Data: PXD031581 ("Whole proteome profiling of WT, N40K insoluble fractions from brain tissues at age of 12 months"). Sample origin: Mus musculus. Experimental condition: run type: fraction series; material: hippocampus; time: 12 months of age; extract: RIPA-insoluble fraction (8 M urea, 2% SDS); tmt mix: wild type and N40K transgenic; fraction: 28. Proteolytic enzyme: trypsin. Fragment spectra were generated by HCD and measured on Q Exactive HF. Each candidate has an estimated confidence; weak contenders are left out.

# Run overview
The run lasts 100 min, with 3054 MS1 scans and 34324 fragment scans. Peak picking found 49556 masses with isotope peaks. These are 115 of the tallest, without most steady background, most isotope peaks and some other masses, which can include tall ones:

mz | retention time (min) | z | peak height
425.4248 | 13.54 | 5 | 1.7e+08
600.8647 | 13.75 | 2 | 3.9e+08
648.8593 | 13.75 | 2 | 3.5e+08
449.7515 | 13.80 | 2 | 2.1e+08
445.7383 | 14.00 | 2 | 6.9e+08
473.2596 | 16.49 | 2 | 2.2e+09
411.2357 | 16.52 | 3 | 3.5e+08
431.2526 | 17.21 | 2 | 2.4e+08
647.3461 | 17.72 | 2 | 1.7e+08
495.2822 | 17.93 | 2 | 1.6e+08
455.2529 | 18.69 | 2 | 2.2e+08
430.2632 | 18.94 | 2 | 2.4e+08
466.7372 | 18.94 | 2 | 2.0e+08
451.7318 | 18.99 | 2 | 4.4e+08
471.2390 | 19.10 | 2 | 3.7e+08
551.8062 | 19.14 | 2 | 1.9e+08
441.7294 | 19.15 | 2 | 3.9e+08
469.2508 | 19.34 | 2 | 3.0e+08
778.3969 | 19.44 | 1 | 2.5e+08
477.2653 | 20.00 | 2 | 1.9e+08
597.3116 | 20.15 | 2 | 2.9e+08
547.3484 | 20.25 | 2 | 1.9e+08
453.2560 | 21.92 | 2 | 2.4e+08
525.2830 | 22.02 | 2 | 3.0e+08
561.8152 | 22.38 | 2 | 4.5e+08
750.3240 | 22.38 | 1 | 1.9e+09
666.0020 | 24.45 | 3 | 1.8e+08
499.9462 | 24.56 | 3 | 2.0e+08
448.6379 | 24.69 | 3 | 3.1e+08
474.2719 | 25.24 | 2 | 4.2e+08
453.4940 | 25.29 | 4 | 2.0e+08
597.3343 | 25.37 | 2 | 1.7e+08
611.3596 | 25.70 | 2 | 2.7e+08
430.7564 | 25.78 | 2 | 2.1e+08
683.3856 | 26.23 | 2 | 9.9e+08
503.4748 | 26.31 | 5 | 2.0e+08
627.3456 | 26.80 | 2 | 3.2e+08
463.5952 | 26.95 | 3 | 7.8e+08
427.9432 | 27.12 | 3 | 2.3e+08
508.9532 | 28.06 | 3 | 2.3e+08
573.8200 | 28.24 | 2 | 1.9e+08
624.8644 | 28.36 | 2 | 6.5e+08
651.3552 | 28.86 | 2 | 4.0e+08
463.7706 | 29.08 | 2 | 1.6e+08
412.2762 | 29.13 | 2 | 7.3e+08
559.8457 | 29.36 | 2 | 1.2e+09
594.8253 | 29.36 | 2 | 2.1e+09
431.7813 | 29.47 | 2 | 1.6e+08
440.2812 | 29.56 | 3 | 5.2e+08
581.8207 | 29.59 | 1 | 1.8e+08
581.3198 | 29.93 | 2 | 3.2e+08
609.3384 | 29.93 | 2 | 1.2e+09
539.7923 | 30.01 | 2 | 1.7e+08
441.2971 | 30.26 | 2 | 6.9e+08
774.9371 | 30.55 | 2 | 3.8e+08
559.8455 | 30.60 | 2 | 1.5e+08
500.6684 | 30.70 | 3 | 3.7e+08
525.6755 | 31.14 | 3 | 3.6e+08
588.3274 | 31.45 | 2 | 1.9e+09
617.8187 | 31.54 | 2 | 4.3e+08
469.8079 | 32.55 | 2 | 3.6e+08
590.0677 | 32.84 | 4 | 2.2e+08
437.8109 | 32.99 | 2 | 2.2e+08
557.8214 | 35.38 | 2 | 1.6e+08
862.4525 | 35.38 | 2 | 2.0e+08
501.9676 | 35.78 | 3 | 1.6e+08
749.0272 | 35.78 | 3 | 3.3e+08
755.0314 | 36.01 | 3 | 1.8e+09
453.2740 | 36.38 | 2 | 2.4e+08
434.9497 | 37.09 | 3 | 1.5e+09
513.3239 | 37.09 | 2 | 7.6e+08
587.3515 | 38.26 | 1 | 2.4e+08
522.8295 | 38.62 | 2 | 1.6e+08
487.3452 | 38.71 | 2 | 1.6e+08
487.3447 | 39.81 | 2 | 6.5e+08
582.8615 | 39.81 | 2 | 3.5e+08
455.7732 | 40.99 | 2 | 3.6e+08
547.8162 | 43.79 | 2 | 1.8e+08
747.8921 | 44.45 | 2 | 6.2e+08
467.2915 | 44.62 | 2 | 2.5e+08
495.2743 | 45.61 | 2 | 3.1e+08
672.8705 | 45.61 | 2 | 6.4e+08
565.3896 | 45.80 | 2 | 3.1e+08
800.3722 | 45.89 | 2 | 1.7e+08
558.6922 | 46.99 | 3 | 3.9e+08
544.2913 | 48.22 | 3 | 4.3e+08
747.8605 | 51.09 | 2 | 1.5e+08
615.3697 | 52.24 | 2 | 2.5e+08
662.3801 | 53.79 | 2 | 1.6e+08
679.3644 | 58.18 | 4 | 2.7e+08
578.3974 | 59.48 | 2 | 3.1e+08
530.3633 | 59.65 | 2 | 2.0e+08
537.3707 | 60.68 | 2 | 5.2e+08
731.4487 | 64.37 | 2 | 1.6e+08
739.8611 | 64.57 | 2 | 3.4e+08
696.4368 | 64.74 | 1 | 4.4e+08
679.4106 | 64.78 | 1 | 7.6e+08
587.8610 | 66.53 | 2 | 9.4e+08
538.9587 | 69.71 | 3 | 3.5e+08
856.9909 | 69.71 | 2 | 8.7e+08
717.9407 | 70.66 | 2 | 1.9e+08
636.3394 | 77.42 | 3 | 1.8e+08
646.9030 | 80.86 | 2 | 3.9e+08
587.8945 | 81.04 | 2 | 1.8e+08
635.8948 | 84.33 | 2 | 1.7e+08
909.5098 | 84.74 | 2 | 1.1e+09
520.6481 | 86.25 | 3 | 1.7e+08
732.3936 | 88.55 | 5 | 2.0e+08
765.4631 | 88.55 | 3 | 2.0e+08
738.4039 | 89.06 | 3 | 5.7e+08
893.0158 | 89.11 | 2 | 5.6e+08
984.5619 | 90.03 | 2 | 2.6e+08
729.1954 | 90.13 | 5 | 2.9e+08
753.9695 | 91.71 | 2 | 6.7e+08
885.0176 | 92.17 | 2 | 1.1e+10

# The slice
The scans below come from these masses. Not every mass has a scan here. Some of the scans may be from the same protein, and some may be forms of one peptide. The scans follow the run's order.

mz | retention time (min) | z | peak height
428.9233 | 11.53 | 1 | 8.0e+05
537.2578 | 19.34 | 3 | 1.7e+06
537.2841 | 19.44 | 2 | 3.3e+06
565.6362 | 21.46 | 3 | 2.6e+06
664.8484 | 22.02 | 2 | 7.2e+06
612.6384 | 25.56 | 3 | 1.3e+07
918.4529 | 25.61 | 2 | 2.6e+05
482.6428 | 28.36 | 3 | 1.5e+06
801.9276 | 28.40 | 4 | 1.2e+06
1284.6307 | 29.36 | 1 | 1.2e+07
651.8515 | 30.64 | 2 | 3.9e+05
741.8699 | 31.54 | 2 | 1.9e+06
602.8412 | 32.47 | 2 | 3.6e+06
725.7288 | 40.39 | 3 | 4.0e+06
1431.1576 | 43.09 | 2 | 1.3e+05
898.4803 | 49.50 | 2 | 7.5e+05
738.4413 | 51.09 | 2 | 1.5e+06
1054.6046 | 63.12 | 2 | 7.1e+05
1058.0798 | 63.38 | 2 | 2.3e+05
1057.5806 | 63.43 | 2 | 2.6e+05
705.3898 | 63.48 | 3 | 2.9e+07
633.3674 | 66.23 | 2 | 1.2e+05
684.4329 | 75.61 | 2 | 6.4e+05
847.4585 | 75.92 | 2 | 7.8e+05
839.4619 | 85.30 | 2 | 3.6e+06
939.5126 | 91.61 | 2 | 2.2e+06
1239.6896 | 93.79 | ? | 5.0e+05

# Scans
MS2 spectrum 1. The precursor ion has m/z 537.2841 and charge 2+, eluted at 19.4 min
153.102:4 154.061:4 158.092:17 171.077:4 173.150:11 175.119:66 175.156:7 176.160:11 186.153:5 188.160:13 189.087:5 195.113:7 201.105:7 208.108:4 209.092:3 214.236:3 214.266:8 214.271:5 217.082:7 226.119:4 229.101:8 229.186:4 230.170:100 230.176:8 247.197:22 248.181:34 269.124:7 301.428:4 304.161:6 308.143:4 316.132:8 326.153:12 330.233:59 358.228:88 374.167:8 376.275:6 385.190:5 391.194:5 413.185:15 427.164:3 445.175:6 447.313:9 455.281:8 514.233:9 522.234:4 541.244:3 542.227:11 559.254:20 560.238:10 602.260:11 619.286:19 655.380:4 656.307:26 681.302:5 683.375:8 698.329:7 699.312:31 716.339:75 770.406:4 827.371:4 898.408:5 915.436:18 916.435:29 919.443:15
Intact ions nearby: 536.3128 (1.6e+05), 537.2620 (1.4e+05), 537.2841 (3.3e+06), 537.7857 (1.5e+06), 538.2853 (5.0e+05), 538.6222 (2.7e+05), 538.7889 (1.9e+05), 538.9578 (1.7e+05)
Assignments: 175.119 -> y1 +R; 304.161 -> y2 +E; 391.194 -> y3 +S; 522.234 -> y4 +M; 619.286 -> y5 +P; 716.339 -> y6 +P; 358.228 -> b1 +[+229.1629]-Q; 455.281 -> b2 +P; 683.375 -> b4 +PM; 770.406 -> b5 +S; 158.092 -> y1-NH3; 374.167 -> y3-NH3; 602.260 -> y5-NH3; 698.329 -> y6-H2O; 699.312 -> y6-NH3; 330.233 -> a1; 655.380 -> a4; 189.087 -> internal-SE-CO; 195.113 -> internal-PP; 201.105 -> internal-PM-CO; 217.082 -> internal-SE; 229.101 -> internal-PM; 316.132 -> internal-PMS; 326.153 -> internal-PPM; 413.185 -> internal-PPMS; 445.175 -> internal-PMSE; 542.227 -> internal-PPMSE; 230.170 -> tag ion
Proposed peptide: [+229.1629]-QPPMSER
Certainty: 99%
Also possible: n/a
Protein: Prickle-like protein 1 (Prickle1, Q3U5C7)

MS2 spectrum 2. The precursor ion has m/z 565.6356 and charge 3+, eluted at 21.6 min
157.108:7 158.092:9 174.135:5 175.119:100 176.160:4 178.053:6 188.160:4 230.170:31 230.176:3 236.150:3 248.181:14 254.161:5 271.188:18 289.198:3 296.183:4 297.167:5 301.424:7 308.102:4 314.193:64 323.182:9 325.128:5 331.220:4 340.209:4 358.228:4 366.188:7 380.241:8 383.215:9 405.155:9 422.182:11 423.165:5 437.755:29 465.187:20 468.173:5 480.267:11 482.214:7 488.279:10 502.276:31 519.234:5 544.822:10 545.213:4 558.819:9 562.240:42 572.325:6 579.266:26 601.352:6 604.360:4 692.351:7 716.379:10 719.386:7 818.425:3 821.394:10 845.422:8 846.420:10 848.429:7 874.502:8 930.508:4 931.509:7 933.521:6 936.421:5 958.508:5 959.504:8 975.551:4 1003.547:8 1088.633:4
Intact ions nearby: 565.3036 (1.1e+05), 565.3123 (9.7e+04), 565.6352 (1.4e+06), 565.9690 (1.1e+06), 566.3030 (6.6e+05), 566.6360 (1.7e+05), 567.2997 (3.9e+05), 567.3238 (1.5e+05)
Assignments: 175.119 -> y1 +R; 331.220 -> y2 +R; 482.214 -> y3 +C[+47.9847]; 579.266 -> y4 +P; 692.351 -> y5 +I; 821.394 -> y6 +E; 936.421 -> y7 +D; 380.241 -> b3^2 +[+229.1629]-GK[+229.1629]D; 874.502 -> b4 +D; 437.755 -> b4^2; 1003.547 -> b5 +E; 502.276 -> b5^2; 558.819 -> b6^2 +I; 157.108 -> y1-H2O; 158.092 -> y1-NH3; 314.193 -> y2-NH3; 465.187 -> y3-NH3; 562.240 -> y4-NH3; 975.551 -> a5; 308.102 -> internal-C[+47.9847]R; 405.155 -> internal-PC[+47.9847]R; 230.170 -> tag ion
Proposed peptide: [+229.1629]-GK[+229.1629]DDEIPC[+47.9847]RR
Certainty: 90%
Also possible: n/a
Protein: Disks large-associated protein 1 (Dlgap1, Q9D415)

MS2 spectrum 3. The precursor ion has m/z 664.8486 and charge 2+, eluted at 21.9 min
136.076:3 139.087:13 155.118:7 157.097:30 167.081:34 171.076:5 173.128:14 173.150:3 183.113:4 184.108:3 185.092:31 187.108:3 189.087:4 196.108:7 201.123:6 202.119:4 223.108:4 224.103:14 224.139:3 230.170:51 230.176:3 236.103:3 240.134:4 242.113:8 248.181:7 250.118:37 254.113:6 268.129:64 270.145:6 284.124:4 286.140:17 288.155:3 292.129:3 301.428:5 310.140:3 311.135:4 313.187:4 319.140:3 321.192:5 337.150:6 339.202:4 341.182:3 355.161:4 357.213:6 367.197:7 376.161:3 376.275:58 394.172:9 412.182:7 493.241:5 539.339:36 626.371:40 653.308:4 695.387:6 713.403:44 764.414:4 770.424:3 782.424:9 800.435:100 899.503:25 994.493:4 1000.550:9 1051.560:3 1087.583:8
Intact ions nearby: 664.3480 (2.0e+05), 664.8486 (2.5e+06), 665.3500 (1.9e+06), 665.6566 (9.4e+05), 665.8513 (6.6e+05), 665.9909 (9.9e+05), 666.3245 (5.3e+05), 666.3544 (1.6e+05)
Assignments: 376.275 -> y1 +K[+229.1629]; 539.339 -> y2 +Y; 626.371 -> y3 +S; 713.403 -> y4 +S; 800.435 -> y5 +S; 899.503 -> y6 +V; 1000.550 -> y7 +T; 1087.583 -> y8 +S; 242.113 -> b3 +GSP; 695.387 -> y4-H2O; 782.424 -> y5-H2O; 224.103 -> b3-H2O; 311.135 -> b4-H2O; 412.182 -> b5-H2O; 157.097 -> internal-SP-CO; 167.081 -> internal-SP-H2O; 171.076 -> internal-ST-H2O; 173.128 -> internal-TV-CO; 183.113 -> internal-TV-H2O; 185.092 -> internal-SP; 187.108 -> internal-VS; 189.087 -> internal-ST; 201.123 -> internal-TV; 268.129 -> internal-PST-H2O; 270.145 -> internal-STV-H2O; 286.140 -> internal-PST; 288.155 -> internal-STV; 136.076 -> immonium Y; 230.170 -> tag ion
Proposed peptide: GSPSTVSSSYK[+229.1629]
Certainty: 99%
Also possible: n/a
Protein: Neurofilament medium polypeptide (Nefm, P08553)

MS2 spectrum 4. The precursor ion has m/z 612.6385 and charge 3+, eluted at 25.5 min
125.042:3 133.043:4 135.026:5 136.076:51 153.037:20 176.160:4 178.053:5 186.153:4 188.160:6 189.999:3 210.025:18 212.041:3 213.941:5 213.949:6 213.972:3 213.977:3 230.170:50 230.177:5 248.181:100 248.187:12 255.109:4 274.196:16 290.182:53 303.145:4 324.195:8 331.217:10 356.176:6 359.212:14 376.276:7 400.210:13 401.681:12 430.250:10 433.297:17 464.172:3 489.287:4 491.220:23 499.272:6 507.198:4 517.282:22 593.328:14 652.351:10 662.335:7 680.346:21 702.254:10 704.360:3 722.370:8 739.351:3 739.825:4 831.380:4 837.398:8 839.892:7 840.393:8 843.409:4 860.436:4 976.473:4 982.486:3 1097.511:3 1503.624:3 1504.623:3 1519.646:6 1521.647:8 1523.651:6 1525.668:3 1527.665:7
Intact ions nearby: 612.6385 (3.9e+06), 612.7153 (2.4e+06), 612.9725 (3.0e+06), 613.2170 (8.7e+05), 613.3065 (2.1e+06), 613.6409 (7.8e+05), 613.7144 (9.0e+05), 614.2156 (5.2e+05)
Assignments: 376.276 -> y1 +K[+229.1629]; 433.297 -> y2 +G; 593.328 -> y3 +C[+57.0215]; 722.370 -> y4 +E; 837.398 -> y5 +D; 739.351 -> y10^2; 359.212 -> b1 +[+229.1629]-E; 430.250 -> b2 +A; 517.282 -> b3 +S; 680.346 -> b4 +Y; 843.409 -> b5 +Y; 704.360 -> y4-H2O; 976.473 -> y6-NH3; 499.272 -> b3-H2O; 662.335 -> b4-H2O; 982.486 -> b6-NH3; 1097.511 -> b7-NH3; 331.217 -> a1; 489.287 -> a3; 652.351 -> a4; 133.043 -> immonium C(cam); 136.076 -> immonium Y; 230.170 -> tag ion
Proposed peptide: [+229.1629]-EASYYRDEC[+57.0215]GK[+229.1629]
Certainty: 99%
Also possible: n/a
Protein: ERC protein 2 (Erc2, Q6PH08)

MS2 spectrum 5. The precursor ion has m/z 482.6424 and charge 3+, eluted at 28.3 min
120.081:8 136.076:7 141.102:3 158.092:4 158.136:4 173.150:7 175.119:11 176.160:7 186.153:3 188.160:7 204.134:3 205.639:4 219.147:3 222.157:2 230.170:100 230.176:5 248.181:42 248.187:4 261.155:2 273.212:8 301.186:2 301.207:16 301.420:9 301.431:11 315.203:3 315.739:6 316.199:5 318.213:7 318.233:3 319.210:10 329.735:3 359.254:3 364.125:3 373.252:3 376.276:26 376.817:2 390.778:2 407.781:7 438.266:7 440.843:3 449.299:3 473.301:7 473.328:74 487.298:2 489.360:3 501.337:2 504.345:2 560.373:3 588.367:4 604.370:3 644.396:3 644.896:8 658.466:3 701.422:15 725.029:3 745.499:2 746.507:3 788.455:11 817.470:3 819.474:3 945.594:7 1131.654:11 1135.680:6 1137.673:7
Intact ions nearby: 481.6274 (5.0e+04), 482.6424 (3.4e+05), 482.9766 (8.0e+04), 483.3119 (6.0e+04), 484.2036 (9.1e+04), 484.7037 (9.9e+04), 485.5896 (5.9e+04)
Assignments: 376.276 -> y1 +K[+229.1629]; 473.328 -> y2 +P; 604.370 -> y3 +M; 701.422 -> y4 +P; 788.455 -> y5 +S; 301.207 -> b1 +[+229.1629]-A; 658.466 -> b2 +K[+229.1629]; 329.735 -> b2^2; 745.499 -> b3 +S; 373.252 -> b3^2; 487.298 -> b5^2 +PM; 273.212 -> a1; 230.170 -> tag ion
Proposed peptide: [+229.1629]-AK[+229.1629]SPMPK[+229.1629]
Certainty: 99%
Also possible: n/a
Protein: Neurofilament medium polypeptide (Nefm, P08553)

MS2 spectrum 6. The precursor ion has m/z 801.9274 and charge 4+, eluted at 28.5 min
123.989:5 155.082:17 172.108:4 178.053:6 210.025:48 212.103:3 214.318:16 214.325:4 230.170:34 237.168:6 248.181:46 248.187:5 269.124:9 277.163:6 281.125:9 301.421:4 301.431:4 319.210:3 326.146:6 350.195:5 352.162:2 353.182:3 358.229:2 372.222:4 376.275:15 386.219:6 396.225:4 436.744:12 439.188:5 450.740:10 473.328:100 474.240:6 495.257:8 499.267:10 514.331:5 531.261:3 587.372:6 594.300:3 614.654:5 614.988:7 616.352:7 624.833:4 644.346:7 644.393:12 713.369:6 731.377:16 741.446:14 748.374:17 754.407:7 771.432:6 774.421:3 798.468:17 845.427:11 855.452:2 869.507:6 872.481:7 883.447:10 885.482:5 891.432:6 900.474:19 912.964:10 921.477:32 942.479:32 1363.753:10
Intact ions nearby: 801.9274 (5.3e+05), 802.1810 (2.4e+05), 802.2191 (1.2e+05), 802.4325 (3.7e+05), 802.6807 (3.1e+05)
Assignments: 376.275 -> y1 +K[+229.1629]; 473.328 -> y2 +P; 237.168 -> y2^2; 587.372 -> y3 +N; 644.393 -> y4 +G; 741.446 -> y5 +P; 798.468 -> y6 +G; 869.507 -> y7 +A; 1363.753 -> y13; 358.229 -> b1 +[+229.1629]-Q; 514.331 -> b2 +R; 771.432 -> b4 +QE; 386.219 -> b4^2; 900.474 -> b5 +E; 450.740 -> b5^2; 499.267 -> b6^2 +P; 624.833 -> b9^2 +PPG; 921.477 -> b14^2; 614.654 -> b14^3; 731.377 -> y14-NH3^2; 754.407 -> b4-NH3; 883.447 -> b5-NH3; 855.452 -> b13-NH3^2; 912.964 -> b14-NH3^2; 872.481 -> a5; 155.082 -> internal-PG; 212.103 -> internal-NP; 269.124 -> internal-PGN; 326.146 -> internal-GPGN; 353.182 -> internal-PPAS; 495.257 -> internal-PPASAA; 594.300 -> internal-PQRPD; 230.170 -> tag ion; 614.988 -> b14^3 M+1
Proposed peptide: [+229.1629]-QRQEEPPPGPQRPDPPASAAAGPGNPK[+229.1629]
Certainty: 99%
Also possible: n/a
Protein: Telomerase RNA component interacting RNase (Trir, Q9D735)

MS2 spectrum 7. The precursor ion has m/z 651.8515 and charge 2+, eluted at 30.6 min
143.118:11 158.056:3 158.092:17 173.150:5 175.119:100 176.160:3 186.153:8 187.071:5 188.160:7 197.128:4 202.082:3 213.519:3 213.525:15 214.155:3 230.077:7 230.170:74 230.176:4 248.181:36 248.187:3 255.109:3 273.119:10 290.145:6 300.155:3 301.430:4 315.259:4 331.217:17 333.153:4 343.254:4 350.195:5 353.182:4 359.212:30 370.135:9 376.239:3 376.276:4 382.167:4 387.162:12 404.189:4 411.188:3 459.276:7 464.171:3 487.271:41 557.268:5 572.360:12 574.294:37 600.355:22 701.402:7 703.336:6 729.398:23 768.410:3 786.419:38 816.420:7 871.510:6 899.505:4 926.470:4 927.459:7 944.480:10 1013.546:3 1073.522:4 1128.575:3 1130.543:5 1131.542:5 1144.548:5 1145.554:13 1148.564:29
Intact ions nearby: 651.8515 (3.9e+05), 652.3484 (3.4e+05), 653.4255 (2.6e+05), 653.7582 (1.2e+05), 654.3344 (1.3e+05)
Assignments: 175.119 -> y1 +R; 290.145 -> y2 +D; 404.189 -> y3 +N; 574.294 -> y5 +GL; 703.336 -> y6 +Q[+0.9840]; 816.420 -> y7 +L; 944.480 -> y8 +Q; 359.212 -> b1 +[+229.1629]-E; 487.271 -> b2 +Q; 600.355 -> b3 +L; 729.398 -> b4 +Q[+0.9840]; 786.419 -> b5 +G; 899.505 -> b6 +L; 1013.546 -> b7 +N; 1128.575 -> b8 +D; 158.092 -> y1-NH3; 273.119 -> y2-NH3; 387.162 -> y3-NH3; 557.268 -> y5-NH3; 926.470 -> y8-H2O; 927.459 -> y8-NH3; 768.410 -> b5-H2O; 331.217 -> a1; 459.276 -> a2; 572.360 -> a3; 701.402 -> a4; 871.510 -> a6; 187.071 -> internal-Q[+0.9840]G; 202.082 -> internal-ND-CO; 230.077 -> internal-ND; 300.155 -> internal-LQ[+0.9840]G; 230.170 -> tag ion
Proposed peptide: [+229.1629]-EQLQ[+0.9840]GLNDR
Certainty: 90%
Also possible: n/a
Protein: Neurofilament medium polypeptide (Nefm, P08553) (or a close relative)

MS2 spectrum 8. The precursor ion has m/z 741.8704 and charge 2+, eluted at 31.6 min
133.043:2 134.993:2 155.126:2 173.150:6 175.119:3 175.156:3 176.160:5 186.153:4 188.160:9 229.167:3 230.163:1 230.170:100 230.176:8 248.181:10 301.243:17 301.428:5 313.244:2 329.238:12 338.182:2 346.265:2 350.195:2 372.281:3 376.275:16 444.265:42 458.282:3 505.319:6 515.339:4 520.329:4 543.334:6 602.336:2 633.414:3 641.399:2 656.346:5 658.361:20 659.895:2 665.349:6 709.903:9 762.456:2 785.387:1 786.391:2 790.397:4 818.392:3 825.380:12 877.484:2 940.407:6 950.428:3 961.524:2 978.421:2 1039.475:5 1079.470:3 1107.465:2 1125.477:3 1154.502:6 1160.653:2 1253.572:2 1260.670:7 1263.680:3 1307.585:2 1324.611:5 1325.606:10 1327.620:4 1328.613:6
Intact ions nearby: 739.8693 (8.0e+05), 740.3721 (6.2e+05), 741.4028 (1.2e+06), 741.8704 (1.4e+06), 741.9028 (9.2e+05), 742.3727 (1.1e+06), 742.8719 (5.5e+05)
Assignments: 376.275 -> y1 +K[+229.1629]; 505.319 -> y2 +E; 665.349 -> y3 +C[+57.0215]; 825.380 -> y4 +C[+57.0215]; 940.407 -> y5 +D; 1039.475 -> y6 +V; 1154.502 -> y7 +D; 329.238 -> b1 +[+229.1629]-V; 444.265 -> b2 +D; 543.334 -> b3 +V; 658.361 -> b4 +D; 818.392 -> b5 +C[+57.0215]; 978.421 -> b6 +C[+57.0215]; 1107.465 -> b7 +E; 301.243 -> a1; 515.339 -> a3; 790.397 -> a5; 950.428 -> a6; 1079.470 -> a7; 133.043 -> immonium C(cam); 230.170 -> tag ion
Proposed peptide: [+229.1629]-VDVDC[+57.0215]C[+57.0215]EK[+229.1629]
Certainty: 99%
Also possible: n/a
Protein: Lymphocyte antigen 6H (Ly6h, Q9WUC3)

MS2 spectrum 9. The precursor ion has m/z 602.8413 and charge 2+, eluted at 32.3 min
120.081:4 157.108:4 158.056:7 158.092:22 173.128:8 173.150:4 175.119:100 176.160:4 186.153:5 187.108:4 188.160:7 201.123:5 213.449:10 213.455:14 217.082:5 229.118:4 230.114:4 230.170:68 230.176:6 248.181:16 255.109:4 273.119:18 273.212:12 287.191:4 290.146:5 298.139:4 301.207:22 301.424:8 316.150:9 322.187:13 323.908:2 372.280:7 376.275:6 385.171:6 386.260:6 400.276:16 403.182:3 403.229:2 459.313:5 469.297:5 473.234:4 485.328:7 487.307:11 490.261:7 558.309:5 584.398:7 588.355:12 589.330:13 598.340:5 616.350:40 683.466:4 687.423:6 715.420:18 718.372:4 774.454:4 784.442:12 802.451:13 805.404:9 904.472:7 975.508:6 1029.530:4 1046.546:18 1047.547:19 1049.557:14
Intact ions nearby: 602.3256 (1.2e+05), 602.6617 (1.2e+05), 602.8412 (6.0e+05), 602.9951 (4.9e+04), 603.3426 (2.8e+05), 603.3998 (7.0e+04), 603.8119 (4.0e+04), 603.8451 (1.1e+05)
Assignments: 175.119 -> y1 +R; 290.146 -> y2 +N[+0.9840]; 403.229 -> y3 +I; 490.261 -> y4 +S; 589.330 -> y5 +V; 718.372 -> y6 +E; 805.404 -> y7 +S; 904.472 -> y8 +V; 301.207 -> b1 +[+229.1629]-A; 400.276 -> b2 +V; 487.307 -> b3 +S; 616.350 -> b4 +E; 715.420 -> b5 +V; 802.451 -> b6 +S; 157.108 -> y1-H2O; 158.092 -> y1-NH3; 273.119 -> y2-NH3; 473.234 -> y4-NH3; 469.297 -> b3-H2O; 598.340 -> b4-H2O; 784.442 -> b6-H2O; 273.212 -> a1; 372.280 -> a2; 459.313 -> a3; 588.355 -> a4; 687.423 -> a5; 774.454 -> a6; 173.128 -> internal-SI-CO; 187.108 -> internal-VS; 201.123 -> internal-SI; 217.082 -> internal-SE; 229.118 -> internal-EV; 298.139 -> internal-VSE-H2O; 316.150 -> internal-VSE; 403.182 -> internal-SEVS; 230.170 -> tag ion
Proposed peptide: [+229.1629]-AVSEVSIN[+0.9840]R
Certainty: 99%
Also possible: n/a
Protein: Disks large-associated protein 1 (Dlgap1, Q9D415)

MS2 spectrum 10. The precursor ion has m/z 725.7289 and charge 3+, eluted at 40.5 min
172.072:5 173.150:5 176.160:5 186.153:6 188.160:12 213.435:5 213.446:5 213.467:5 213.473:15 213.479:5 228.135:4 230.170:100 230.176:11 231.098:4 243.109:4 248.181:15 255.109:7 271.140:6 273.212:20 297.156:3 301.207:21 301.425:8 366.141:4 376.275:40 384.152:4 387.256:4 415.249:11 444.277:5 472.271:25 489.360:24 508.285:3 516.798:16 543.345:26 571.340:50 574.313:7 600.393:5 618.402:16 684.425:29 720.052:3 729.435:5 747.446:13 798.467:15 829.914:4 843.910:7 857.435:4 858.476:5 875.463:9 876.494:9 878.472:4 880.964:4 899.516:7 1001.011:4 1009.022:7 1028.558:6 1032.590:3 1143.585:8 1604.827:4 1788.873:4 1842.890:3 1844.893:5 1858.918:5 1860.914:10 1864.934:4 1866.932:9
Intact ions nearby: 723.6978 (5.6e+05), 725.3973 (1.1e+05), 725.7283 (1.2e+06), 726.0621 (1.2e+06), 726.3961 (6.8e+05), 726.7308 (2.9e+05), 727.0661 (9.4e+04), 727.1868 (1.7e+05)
Assignments: 376.275 -> y1 +K[+229.1629]; 489.360 -> y2 +I; 618.402 -> y3 +E; 747.446 -> y4 +E; 876.494 -> y5 +E; 1032.590 -> y6 +R; 516.798 -> y6^2; 574.313 -> y7^2 +D; 1604.827 -> y11; 880.964 -> y13^2 +GV; 301.207 -> b1 +[+229.1629]-A; 415.249 -> b2 +N; 472.271 -> b3 +G; 571.340 -> b4 +V; 684.425 -> b5 +L; 798.467 -> b6 +N; 899.516 -> b7 +T; 1028.558 -> b8 +E; 1143.585 -> b9 +D; 843.910 -> b13^2; 600.393 -> y3-H2O; 729.435 -> y4-H2O; 858.476 -> y5-H2O; 508.285 -> y6-NH3^2; 273.212 -> a1; 387.256 -> a2; 444.277 -> a3; 543.345 -> a4; 720.052 -> parent-NH3^3; 172.072 -> internal-NG; 228.135 -> internal-LN; 231.098 -> internal-TE; 271.140 -> internal-NGV; 230.170 -> tag ion
Proposed peptide: [+229.1629]-ANGVLNTEDREEEIK[+229.1629]
Certainty: 99%
Also possible: n/a
Protein: ERC protein 2 (Erc2, Q6PH08)

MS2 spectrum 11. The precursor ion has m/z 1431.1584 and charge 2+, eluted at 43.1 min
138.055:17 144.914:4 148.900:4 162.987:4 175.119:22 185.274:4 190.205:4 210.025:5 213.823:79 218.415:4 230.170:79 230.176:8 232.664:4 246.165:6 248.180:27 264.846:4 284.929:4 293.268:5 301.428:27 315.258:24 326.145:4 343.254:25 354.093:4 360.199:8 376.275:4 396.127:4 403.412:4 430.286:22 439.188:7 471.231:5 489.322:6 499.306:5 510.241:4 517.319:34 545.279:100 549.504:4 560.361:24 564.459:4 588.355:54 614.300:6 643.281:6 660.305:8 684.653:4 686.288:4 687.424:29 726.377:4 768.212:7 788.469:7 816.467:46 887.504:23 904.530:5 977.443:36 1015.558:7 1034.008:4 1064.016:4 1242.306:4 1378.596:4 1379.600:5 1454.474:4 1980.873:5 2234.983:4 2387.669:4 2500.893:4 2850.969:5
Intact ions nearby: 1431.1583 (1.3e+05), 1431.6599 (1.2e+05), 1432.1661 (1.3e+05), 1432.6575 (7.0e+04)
Assignments: 175.119 -> y1 +R; 360.199 -> y3 +GQ; 545.279 -> y5 +GQ; 660.305 -> y6 +D; 343.254 -> b1 +[+229.1629]-L; 430.286 -> b2 +S; 517.319 -> b3 +S; 588.355 -> b4 +A; 687.424 -> b5 +V; 816.467 -> b6 +E; 887.504 -> b7 +A; 1015.558 -> b8 +Q; 471.231 -> y4-NH3; 643.281 -> y6-NH3; 977.443 -> y9-CH4SO; 1378.596 -> y13-CH4SO; 499.306 -> b3-H2O; 315.258 -> a1; 489.322 -> a3; 560.361 -> a4; 788.469 -> a6; 230.170 -> tag ion; 1379.600 -> y13-CH4SO M+1
Proposed peptide: [+229.1629]-LSSAVEAQSSTESAQDAYM[+15.9949]DGQGQR
Certainty: 99%
Also possible: n/a
Protein: a variant or close relative of Disks large-associated protein 1 (Dlgap1, Q9D415)

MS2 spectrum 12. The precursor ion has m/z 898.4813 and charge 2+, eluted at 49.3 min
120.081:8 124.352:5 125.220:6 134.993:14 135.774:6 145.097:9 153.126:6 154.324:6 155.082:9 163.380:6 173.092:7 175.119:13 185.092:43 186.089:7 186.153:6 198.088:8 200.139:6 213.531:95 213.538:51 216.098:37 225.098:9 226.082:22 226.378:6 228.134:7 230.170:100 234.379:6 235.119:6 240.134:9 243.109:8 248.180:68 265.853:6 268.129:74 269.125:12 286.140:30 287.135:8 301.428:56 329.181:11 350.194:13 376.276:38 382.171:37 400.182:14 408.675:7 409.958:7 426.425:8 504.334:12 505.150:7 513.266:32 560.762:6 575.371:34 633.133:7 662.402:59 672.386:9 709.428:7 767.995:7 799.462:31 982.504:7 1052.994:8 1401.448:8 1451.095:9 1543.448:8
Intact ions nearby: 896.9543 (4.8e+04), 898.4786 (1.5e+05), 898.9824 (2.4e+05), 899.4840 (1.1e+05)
Assignments: 376.276 -> y1 +K[+229.1629]; 504.334 -> y2 +Q; 575.371 -> y3 +A; 662.402 -> y4 +S; 799.462 -> y5 +H; 185.092 -> b2 +[+42.0106]-AA; 286.140 -> b3 +T; 400.182 -> b4 +N; 513.266 -> b5 +L; 268.129 -> b3-H2O; 382.171 -> b4-H2O; 269.125 -> internal-ATN-H2O; 287.135 -> internal-ATN; 329.181 -> internal-TNL; 230.170 -> tag ion
Proposed peptide: [+42.0106]-AATNLENQLHSAQK[+229.1629]
Certainty: 99%
Also possible: n/a
Protein: Coiled-coil domain-containing protein 92 (Ccdc92, Q8VDN4)

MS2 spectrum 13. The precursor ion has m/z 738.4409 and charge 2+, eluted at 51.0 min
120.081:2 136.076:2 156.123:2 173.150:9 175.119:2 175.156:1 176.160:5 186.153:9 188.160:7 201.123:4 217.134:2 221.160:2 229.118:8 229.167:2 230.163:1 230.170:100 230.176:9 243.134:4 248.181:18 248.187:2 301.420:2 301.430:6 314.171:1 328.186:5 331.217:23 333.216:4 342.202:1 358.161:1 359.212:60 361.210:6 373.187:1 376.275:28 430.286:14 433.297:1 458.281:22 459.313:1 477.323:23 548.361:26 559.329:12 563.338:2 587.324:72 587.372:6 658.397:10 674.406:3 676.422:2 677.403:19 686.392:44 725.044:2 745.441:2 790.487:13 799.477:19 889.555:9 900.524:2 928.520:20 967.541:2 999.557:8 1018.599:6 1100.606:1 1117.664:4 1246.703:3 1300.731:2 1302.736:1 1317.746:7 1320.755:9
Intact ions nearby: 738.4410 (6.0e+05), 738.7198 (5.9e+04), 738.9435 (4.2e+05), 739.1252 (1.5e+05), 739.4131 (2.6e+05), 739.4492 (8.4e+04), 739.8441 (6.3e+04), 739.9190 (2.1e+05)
Assignments: 376.275 -> y1 +K[+229.1629]; 477.323 -> y2 +T; 548.361 -> y3 +A; 677.403 -> y4 +E; 790.487 -> y5 +I; 889.555 -> y6 +V; 1018.599 -> y7 +E; 1117.664 -> y8 +V; 359.212 -> b1 +[+229.1629]-E; 458.281 -> b2 +V; 587.324 -> b3 +E; 686.392 -> b4 +V; 799.477 -> b5 +I; 928.520 -> b6 +E; 999.557 -> b7 +A; 1100.606 -> b8 +T; 459.313 -> y2-H2O; 331.217 -> a1; 430.286 -> a2; 658.397 -> a4; 900.524 -> a6; 201.123 -> internal-VE-CO; 229.118 -> internal-VE; 243.134 -> internal-IE; 314.171 -> internal-IEA; 328.186 -> internal-VEV; 342.202 -> internal-EVI; 230.170 -> tag ion
Proposed peptide: [+229.1629]-EVEVIEATK[+229.1629]
Certainty: 99%
Also possible: n/a
Protein: Tektin-2 (Tekt2, Q922G7)

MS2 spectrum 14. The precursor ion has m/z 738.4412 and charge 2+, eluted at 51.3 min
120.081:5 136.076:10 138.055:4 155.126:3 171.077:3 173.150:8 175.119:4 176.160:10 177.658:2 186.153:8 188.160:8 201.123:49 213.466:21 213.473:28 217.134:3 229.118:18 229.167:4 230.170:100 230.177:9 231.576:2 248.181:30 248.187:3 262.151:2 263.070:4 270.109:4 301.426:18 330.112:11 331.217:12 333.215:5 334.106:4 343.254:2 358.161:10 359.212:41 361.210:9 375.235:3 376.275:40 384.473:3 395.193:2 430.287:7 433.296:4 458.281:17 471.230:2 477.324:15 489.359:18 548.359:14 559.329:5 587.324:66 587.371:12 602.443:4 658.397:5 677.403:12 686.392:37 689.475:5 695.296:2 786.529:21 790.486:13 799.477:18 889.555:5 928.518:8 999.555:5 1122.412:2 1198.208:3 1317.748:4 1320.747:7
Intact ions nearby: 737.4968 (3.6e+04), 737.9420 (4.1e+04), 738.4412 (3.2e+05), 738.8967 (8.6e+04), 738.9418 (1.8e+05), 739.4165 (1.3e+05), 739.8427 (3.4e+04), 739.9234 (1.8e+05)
Same precursor as scan 13 and at about the same time. Recurring here: scan 13's b6, b7, y1, y2, y3, y4, y5 and y6.
Assignments: 376.275 -> y1 +K[+229.1629]; 477.324 -> y2 +T; 548.359 -> y3 +A; 677.403 -> y4 +E; 790.486 -> y5 +I; 889.555 -> y6 +V; 359.212 -> b1 +[+229.1629]-E; 458.281 -> b2 +V; 587.324 -> b3 +E; 686.392 -> b4 +V; 799.477 -> b5 +I; 928.518 -> b6 +E; 999.555 -> b7 +A; 331.217 -> a1; 430.287 -> a2; 658.397 -> a4; 230.170 -> tag ion
Proposed peptide: [+229.1629]-EVEVIEATK[+229.1629]
Certainty: 99%
Also possible: n/a
Protein: Tektin-2 (Tekt2, Q922G7)

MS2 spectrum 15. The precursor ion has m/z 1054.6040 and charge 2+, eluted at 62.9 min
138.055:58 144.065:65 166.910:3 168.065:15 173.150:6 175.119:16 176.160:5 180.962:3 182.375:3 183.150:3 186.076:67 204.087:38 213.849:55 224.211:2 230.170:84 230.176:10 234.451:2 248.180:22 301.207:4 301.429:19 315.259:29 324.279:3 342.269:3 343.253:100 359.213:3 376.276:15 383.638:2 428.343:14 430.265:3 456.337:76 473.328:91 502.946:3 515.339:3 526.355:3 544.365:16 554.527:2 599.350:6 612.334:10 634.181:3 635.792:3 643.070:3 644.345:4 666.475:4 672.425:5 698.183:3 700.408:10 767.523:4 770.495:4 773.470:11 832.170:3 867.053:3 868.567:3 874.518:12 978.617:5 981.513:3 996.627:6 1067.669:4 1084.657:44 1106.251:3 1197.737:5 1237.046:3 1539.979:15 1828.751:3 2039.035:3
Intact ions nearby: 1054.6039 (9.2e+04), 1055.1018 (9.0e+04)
Assignments: 376.276 -> y1 +K[+229.1629]; 473.328 -> y2 +P; 544.365 -> y3 +A; 672.425 -> y4 +Q; 773.470 -> y5 +T; 874.518 -> y6 +T; 1084.657 -> y8 +PL; 1197.737 -> y9 +I; 343.253 -> b1 +[+229.1629]-L; 456.337 -> b2 +I; 666.475 -> b4 +PL; 767.523 -> b5 +T; 868.567 -> b6 +T; 996.627 -> b7 +Q; 1067.669 -> b8 +A; 526.355 -> y3-H2O; 978.617 -> b7-H2O; 315.259 -> a1; 428.343 -> a2; 138.055 -> HexNAc fragment; 144.065 -> HexNAc fragment; 168.065 -> HexNAc-2H2O; 186.076 -> HexNAc-H2O; 204.087 -> HexNAc; 770.495 -> Y0^2; 1539.979 -> Y0; 612.334 -> internal-PLTTQA; 230.170 -> tag ion
Proposed peptide: [+229.1629]-LIPLTTQAPK[+229.1629] plus O-linked sugar of composition HexNAc2Hex1 (+568.212 Da), site not determined
Certainty: 90%
Also possible: n/a
Protein: Collagen alpha-1(XII) chain (Col12a1, Q60847)

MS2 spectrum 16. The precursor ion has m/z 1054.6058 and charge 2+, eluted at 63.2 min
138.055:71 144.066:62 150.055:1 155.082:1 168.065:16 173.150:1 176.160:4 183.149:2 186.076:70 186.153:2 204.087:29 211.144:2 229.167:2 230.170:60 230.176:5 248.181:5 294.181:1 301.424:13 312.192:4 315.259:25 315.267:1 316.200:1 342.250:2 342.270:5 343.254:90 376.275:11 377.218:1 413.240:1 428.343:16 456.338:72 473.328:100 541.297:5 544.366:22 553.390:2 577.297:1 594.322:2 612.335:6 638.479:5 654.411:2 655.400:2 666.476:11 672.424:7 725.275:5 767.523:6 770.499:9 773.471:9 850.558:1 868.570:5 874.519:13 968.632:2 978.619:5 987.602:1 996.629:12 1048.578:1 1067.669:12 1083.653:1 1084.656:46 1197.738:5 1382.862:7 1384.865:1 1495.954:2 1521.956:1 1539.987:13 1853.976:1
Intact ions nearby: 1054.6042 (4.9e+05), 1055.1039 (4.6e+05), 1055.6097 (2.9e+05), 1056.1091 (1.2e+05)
Assignments: 376.275 -> y1 +K[+229.1629]; 473.328 -> y2 +P; 544.366 -> y3 +A; 672.424 -> y4 +Q; 773.471 -> y5 +T; 874.519 -> y6 +T; 987.602 -> y7 +L; 1084.656 -> y8 +P; 1197.738 -> y9 +I; 343.254 -> b1 +[+229.1629]-L; 456.338 -> b2 +I; 553.390 -> b3 +P; 666.476 -> b4 +L; 767.523 -> b5 +T; 868.570 -> b6 +T; 996.629 -> b7 +Q; 1067.669 -> b8 +A; 654.411 -> y4-H2O; 655.400 -> y4-NH3; 850.558 -> b6-H2O; 978.619 -> b7-H2O; 315.259 -> a1; 428.343 -> a2; 638.479 -> a4; 968.632 -> a7; 138.055 -> HexNAc fragment; 144.066 -> HexNAc fragment; 168.065 -> HexNAc-2H2O; 186.076 -> HexNAc-H2O; 204.087 -> HexNAc; 770.499 -> Y0^2; 1539.987 -> Y0; 183.149 -> internal-IP-CO; 211.144 -> internal-IP; 294.181 -> internal-PLT-H2O; 312.192 -> internal-PLT; 413.240 -> internal-PLTT; 541.297 -> internal-PLTTQ; 612.335 -> internal-PLTTQA; 230.170 -> tag ion
Proposed peptide: [+229.1629]-LIPLTTQAPK[+229.1629] with O-linked sugar of composition HexNAc2Hex1 (+568.212 Da) (unlocalised)
Certainty: 90%
Also possible: n/a
Protein: Collagen alpha-1(XII) chain (Col12a1, Q60847)

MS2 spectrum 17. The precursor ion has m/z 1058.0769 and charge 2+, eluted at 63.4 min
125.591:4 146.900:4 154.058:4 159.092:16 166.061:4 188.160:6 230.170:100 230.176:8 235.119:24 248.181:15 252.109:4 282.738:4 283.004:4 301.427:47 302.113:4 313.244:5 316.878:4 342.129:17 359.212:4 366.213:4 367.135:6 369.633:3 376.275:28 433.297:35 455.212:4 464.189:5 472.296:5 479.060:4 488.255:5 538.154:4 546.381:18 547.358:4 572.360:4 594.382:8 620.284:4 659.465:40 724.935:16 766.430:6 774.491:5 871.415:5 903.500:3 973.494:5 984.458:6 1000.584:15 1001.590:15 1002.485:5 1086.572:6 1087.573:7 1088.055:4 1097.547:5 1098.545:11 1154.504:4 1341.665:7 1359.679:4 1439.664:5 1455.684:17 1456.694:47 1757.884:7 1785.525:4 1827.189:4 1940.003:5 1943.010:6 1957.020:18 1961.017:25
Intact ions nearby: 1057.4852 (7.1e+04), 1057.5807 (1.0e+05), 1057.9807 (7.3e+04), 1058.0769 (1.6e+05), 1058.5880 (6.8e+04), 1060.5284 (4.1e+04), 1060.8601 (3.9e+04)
Assignments: 376.275 -> y1 +K[+229.1629]; 433.297 -> y2 +G; 546.381 -> y3 +L; 659.465 -> y4 +I; 774.491 -> y5 +D; 1000.584 -> y7 +PE; 359.212 -> b1 +[+229.1629]-E; 488.255 -> b2 +E; 984.458 -> b6-H2O; 1097.547 -> b7-H2O; 342.129 -> internal-PED; 455.212 -> internal-N[+0.9840]LPE; 230.170 -> tag ion; 1001.590 -> y7 M+1
Proposed peptide: [+229.1629]-EERENN[+0.9840]LPEDILGK[+229.1629]
Certainty: 55%
Also possible: [+229.1629]-EEREN[+0.9840]NLPEDILGK[+229.1629] 35%
Same sequence; the site is what is uncertain.
Protein: Disks large-associated protein 1 (Dlgap1, Q9D415)

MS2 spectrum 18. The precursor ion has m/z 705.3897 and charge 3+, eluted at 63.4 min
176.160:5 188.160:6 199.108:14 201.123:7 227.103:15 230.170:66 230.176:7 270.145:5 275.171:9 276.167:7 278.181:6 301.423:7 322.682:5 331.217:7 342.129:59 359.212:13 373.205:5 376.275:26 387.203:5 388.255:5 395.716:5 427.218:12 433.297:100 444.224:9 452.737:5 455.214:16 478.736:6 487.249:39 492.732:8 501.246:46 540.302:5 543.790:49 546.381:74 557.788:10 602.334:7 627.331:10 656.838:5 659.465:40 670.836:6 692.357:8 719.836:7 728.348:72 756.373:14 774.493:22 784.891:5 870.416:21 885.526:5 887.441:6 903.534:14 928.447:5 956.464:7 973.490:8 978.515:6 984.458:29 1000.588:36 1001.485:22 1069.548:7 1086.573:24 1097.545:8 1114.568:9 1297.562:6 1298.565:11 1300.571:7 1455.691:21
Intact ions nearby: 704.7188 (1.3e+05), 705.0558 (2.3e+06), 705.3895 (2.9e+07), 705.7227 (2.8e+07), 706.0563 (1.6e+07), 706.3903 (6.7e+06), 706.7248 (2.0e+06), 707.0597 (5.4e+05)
Assignments: 376.275 -> y1 +K[+229.1629]; 433.297 -> y2 +G; 546.381 -> y3 +L; 659.465 -> y4 +I; 774.493 -> y5 +D; 903.534 -> y6 +E; 1000.588 -> y7 +P; 359.212 -> b1 +[+229.1629]-E; 322.682 -> b3^2 +ER; 387.203 -> b4^2 +E; 887.441 -> b5 +N; 444.224 -> b5^2; 1001.485 -> b6 +N; 501.246 -> b6^2; 1114.568 -> b7 +L; 557.788 -> b7^2; 670.836 -> b9^2 +PE; 1455.691 -> b10 +D; 728.348 -> b10^2; 784.891 -> b11^2 +I; 885.526 -> y6-H2O; 627.331 -> b3-NH3; 756.373 -> b4-NH3; 870.416 -> b5-NH3; 984.458 -> b6-NH3; 492.732 -> b6-NH3^2; 1097.545 -> b7-NH3; 719.836 -> b10-NH3^2; 331.217 -> a1; 973.490 -> a6; 1086.573 -> a7; 199.108 -> internal-PE-CO; 227.103 -> internal-PE; 342.129 -> internal-PED; 455.214 -> internal-LPED; 230.170 -> tag ion
Proposed peptide: [+229.1629]-EERENNLPEDILGK[+229.1629]
Certainty: 99%
Also possible: n/a
Protein: Disks large-associated protein 1 (Dlgap1, Q9D415)

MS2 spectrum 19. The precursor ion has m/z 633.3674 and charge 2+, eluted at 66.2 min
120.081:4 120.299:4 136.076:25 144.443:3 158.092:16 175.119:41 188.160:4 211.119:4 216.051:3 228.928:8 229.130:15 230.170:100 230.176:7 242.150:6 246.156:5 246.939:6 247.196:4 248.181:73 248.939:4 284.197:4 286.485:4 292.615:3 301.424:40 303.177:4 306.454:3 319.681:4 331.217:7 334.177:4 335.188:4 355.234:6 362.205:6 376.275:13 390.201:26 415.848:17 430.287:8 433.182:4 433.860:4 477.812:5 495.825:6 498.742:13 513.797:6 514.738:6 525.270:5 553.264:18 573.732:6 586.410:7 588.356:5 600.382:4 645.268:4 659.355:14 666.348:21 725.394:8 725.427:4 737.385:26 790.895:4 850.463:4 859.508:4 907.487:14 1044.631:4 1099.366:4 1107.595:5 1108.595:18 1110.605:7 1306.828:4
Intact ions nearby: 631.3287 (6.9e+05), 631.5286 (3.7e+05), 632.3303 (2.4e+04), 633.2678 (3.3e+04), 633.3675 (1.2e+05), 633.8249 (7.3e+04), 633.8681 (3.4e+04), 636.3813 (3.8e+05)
Assignments: 175.119 -> y1 +R; 246.156 -> y2 +A; 600.382 -> y6; 390.201 -> b1 +[+229.1629]-C[+57.0215]; 553.264 -> b2 +Y; 666.348 -> b3 +I; 737.385 -> b4 +A; 850.463 -> b5 +L; 907.487 -> b6 +G; 158.092 -> y1-NH3; 229.130 -> y2-NH3; 859.508 -> y8-NH3; 362.205 -> a1; 525.270 -> a2; 242.150 -> internal-ALG; 284.197 -> internal-LGL; 355.234 -> internal-IALG; 136.076 -> immonium Y; 230.170 -> tag ion
Proposed peptide: [+229.1629]-C[+57.0215]YIALGLAR
Certainty: 99%
Also possible: n/a
Protein: SPRY domain containing 3 (Spryd3, E9Q9B3)

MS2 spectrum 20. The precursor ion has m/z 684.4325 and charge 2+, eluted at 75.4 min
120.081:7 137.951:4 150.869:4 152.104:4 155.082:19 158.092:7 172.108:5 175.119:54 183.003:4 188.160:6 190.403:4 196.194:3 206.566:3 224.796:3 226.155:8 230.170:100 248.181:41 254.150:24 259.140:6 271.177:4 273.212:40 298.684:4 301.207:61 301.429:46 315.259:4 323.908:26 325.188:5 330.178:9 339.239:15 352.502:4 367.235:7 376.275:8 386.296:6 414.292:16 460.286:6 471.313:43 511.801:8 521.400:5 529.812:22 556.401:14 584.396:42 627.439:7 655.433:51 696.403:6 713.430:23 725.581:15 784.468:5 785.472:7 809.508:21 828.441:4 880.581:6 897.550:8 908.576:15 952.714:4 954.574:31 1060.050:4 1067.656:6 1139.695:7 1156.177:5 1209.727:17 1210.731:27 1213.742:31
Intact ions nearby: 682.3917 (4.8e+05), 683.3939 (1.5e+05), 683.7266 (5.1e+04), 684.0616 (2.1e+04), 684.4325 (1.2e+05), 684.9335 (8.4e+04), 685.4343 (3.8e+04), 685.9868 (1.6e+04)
Assignments: 175.119 -> y1 +R; 460.286 -> y4 +LAT; 713.430 -> y7 +PGV; 784.468 -> y8 +A; 897.550 -> y9 +L; 954.574 -> y10 +G; 1067.656 -> y11 +L; 301.207 -> b1 +[+229.1629]-A; 414.292 -> b2 +L; 471.313 -> b3 +G; 584.396 -> b4 +L; 655.433 -> b5 +A; 809.508 -> b7 +PG; 908.576 -> b8 +V; 158.092 -> y1-NH3; 259.140 -> y2-NH3; 330.178 -> y3-NH3; 696.403 -> y7-NH3; 273.212 -> a1; 386.296 -> a2; 556.401 -> a4; 627.439 -> a5; 880.581 -> a8; 155.082 -> internal-PG; 254.150 -> internal-PGV; 325.188 -> internal-APGV; 367.235 -> internal-PGVL; 230.170 -> tag ion
Proposed peptide: [+229.1629]-ALGLAPGVLATR
Certainty: 99%
Also possible: n/a
Protein: Immunity-related GTPase family Q protein (Irgq, Q8VIM9)

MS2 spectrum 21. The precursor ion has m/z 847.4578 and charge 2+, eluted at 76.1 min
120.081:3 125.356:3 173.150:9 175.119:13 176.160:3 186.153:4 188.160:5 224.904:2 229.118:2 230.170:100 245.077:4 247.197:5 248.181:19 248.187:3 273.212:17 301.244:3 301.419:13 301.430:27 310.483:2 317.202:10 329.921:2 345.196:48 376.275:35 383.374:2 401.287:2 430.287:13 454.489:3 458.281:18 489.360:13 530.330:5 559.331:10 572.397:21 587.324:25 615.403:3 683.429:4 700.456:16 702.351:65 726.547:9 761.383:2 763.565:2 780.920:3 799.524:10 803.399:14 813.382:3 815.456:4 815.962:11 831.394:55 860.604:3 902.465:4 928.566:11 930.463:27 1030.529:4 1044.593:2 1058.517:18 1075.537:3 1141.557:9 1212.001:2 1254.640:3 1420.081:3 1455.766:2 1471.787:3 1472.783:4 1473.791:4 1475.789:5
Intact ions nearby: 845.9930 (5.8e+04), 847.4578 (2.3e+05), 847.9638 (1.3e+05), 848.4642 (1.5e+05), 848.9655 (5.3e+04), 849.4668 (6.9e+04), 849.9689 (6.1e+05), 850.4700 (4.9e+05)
Assignments: 376.275 -> y1 +K[+229.1629]; 489.360 -> y2 +L; 345.196 -> b1 +[+229.1629]-D; 458.281 -> b2 +L; 587.324 -> b3 +E; 702.351 -> b4 +D; 831.394 -> b5 +E; 930.463 -> b6 +V; 1058.517 -> b7 +Q; 572.397 -> y3-CH4SO; 700.456 -> y4-CH4SO; 799.524 -> y5-CH4SO; 928.566 -> y6-CH4SO; 813.382 -> b5-H2O; 1141.557 -> b8-CH4SO; 1254.640 -> b9-CH4SO; 317.202 -> a1; 430.287 -> a2; 559.331 -> a3; 803.399 -> a5; 902.465 -> a6; 1030.529 -> a7; 815.456 -> parent-CH4SO^2; 229.118 -> internal-EV; 245.077 -> internal-ED; 230.170 -> tag ion
Proposed peptide: [+229.1629]-DLEDEVQM[+15.9949]LK[+229.1629]
Certainty: 99%
Also possible: n/a
Protein: ERC protein 2 (Erc2, Q6PH08)

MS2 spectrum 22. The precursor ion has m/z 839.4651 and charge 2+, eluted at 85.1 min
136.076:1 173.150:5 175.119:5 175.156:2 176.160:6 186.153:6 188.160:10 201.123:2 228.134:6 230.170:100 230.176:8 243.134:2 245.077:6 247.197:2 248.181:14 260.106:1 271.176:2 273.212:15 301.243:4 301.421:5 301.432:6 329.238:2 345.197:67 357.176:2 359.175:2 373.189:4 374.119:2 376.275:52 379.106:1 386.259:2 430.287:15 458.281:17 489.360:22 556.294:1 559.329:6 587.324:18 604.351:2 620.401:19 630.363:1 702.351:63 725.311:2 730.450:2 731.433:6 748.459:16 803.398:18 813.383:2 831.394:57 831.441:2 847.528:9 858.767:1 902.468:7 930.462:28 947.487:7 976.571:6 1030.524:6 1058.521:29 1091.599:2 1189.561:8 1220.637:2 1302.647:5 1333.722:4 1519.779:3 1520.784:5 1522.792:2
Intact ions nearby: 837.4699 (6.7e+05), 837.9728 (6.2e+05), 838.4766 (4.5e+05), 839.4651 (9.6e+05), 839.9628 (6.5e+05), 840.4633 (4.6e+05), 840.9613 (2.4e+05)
Compared with scan 21, the neutral mass is about 15.99 Da lighter. The peaks in common include that scan's b2, b3, b4, b5, b6, b7, y1 and y2.
Assignments: 376.275 -> y1 +K[+229.1629]; 489.360 -> y2 +L; 620.401 -> y3 +M; 748.459 -> y4 +Q; 847.528 -> y5 +V; 976.571 -> y6 +E; 1091.599 -> y7 +D; 1220.637 -> y8 +E; 1333.722 -> y9 +L; 345.197 -> b1 +[+229.1629]-D; 458.281 -> b2 +L; 587.324 -> b3 +E; 702.351 -> b4 +D; 831.394 -> b5 +E; 930.462 -> b6 +V; 1058.521 -> b7 +Q; 1189.561 -> b8 +M; 1302.647 -> b9 +L; 730.450 -> y4-H2O; 731.433 -> y4-NH3; 813.383 -> b5-H2O; 430.287 -> a2; 559.329 -> a3; 803.398 -> a5; 902.468 -> a6; 1030.524 -> a7; 228.134 -> internal-VQ; 243.134 -> internal-LE; 245.077 -> internal-ED; 260.106 -> internal-QM; 357.176 -> internal-EVQ; 359.175 -> internal-VQM; 373.189 -> internal-QML; 374.119 -> internal-EDE; 230.170 -> tag ion
Proposed peptide: [+229.1629]-DLEDEVQMLK[+229.1629]
Certainty: 99%
Also possible: n/a
Protein: ERC protein 2 (Erc2, Q6PH08)

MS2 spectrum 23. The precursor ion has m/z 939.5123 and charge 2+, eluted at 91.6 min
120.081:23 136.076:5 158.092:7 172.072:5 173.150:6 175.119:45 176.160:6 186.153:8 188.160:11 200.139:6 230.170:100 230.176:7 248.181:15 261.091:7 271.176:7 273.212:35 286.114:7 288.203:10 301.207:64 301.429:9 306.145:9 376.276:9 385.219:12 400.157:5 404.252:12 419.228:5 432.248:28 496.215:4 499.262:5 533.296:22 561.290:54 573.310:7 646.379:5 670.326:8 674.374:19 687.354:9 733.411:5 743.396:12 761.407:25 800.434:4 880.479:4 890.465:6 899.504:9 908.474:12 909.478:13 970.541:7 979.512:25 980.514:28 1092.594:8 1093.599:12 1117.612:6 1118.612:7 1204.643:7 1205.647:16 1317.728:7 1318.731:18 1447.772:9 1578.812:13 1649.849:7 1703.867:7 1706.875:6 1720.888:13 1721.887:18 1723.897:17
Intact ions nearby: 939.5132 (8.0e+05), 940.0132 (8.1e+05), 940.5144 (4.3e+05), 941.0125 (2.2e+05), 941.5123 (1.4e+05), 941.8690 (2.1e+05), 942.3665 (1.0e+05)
Assignments: 175.119 -> y1 +R; 288.203 -> y2 +I; 573.310 -> y5 +GNN; 687.354 -> y6 +N; 899.504 -> y8 +LV; 970.541 -> y9 +A; 1117.612 -> y10 +F; 1204.643 -> y11 +S; 1317.728 -> y12 +L; 301.207 -> b1 +[+229.1629]-A; 432.248 -> b2 +M; 561.290 -> b3 +E; 674.374 -> b4 +L; 761.407 -> b5 +S; 908.474 -> b6 +F; 979.512 -> b7 +A; 1092.594 -> b8 +L; 158.092 -> y1-NH3; 271.176 -> y2-NH3; 385.219 -> y3-NH3; 499.262 -> y4-NH3; 670.326 -> y6-NH3; 743.396 -> b5-H2O; 890.465 -> b6-H2O; 273.212 -> a1; 404.252 -> a2; 533.296 -> a3; 646.379 -> a4; 733.411 -> a5; 880.479 -> a6; 172.072 -> internal-NG; 261.091 -> internal-ME; 286.114 -> internal-NGN; 306.145 -> internal-SFA; 400.157 -> internal-NGNN; 419.228 -> internal-LSFA; 120.081 -> immonium F; 230.170 -> tag ion; 909.478 -> b6 M+1; 980.514 -> b7 M+1; 1118.612 -> y10 M+1
Proposed peptide: [+229.1629]-AMELSFALVNGNNIR
Certainty: 99%
Also possible: n/a
Protein: AP-1 complex subunit gamma-1 (Ap1g1, P22892)

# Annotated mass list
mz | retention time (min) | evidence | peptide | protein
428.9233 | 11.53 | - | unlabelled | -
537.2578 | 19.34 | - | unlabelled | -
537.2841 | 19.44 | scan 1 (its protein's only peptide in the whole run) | [+229.1629]-QPPMSER | Prickle1 (rests on one peptide)
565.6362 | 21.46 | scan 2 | [+229.1629]-GK[+229.1629]DDEIPC[+47.9847]RR | Dlgap1
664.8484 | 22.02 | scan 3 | GSPSTVSSSYK[+229.1629] | Nefm
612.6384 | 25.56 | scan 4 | [+229.1629]-EASYYRDEC[+57.0215]GK[+229.1629] | Erc2
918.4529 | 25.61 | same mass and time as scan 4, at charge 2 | [+229.1629]-EASYYRDEC[+57.0215]GK[+229.1629] | Erc2
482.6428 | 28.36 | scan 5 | [+229.1629]-AK[+229.1629]SPMPK[+229.1629] | Nefm
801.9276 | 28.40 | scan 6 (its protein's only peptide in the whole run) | [+229.1629]-QRQEEPPPGPQRPDPPASAAAGPGNPK[+229.1629] | Trir (rests on one peptide)
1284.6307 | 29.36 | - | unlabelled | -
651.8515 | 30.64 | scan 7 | [+229.1629]-EQLQ[+0.9840]GLNDR | Nefm (or a close relative)
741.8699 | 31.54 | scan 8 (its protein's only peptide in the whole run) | [+229.1629]-VDVDC[+57.0215]C[+57.0215]EK[+229.1629] | Ly6h (rests on one peptide)
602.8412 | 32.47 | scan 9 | [+229.1629]-AVSEVSIN[+0.9840]R | Dlgap1
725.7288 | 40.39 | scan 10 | [+229.1629]-ANGVLNTEDREEEIK[+229.1629] | Erc2
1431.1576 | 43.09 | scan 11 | [+229.1629]-LSSAVEAQSSTESAQDAYM[+15.9949]DGQGQR | a variant or close relative of Dlgap1
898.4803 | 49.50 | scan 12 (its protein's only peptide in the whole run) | [+42.0106]-AATNLENQLHSAQK[+229.1629] | Ccdc92 (rests on one peptide)
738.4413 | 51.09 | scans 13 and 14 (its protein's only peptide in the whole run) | [+229.1629]-EVEVIEATK[+229.1629] | Tekt2 (rests on one peptide)
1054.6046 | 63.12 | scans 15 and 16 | [+229.1629]-LIPLTTQAPK[+229.1629] and O-linked sugar of composition HexNAc2Hex1 (+568.212 Da), position not fixed by the fragments | Col12a1
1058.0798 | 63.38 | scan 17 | [+229.1629]-EERENN[+0.9840]LPEDILGK[+229.1629] (site uncertain) | Dlgap1
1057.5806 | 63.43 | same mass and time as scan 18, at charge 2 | [+229.1629]-EERENNLPEDILGK[+229.1629] | Dlgap1
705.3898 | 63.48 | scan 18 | [+229.1629]-EERENNLPEDILGK[+229.1629] | Dlgap1
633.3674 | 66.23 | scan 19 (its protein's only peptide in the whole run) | [+229.1629]-C[+57.0215]YIALGLAR | Spryd3 (rests on one peptide)
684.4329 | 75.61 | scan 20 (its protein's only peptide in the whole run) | [+229.1629]-ALGLAPGVLATR | Irgq (rests on one peptide)
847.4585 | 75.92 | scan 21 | [+229.1629]-DLEDEVQM[+15.9949]LK[+229.1629] | Erc2
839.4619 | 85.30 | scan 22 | [+229.1629]-DLEDEVQMLK[+229.1629] | Erc2
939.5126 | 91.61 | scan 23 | [+229.1629]-AMELSFALVNGNNIR | Ap1g1
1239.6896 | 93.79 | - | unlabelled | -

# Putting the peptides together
- Scans 2, 9, 11, 17 and 18: 4 peptides of Disks large-associated protein 1 (Dlgap1, Q9D415) or of its close relatives.
- Scans 3, 5 and 7: 3 peptides of Neurofilament medium polypeptide (Nefm, P08553). These scans cover residues 43-53, 101-109 and 603-609 of its 848 residues. 1 of the peptides could also come from a close relative.
- Scans 4, 10, 21 and 22: 3 peptides of ERC protein 2 (Erc2, Q6PH08). These scans cover residues 396-420 and 711-721 of its 957 residues.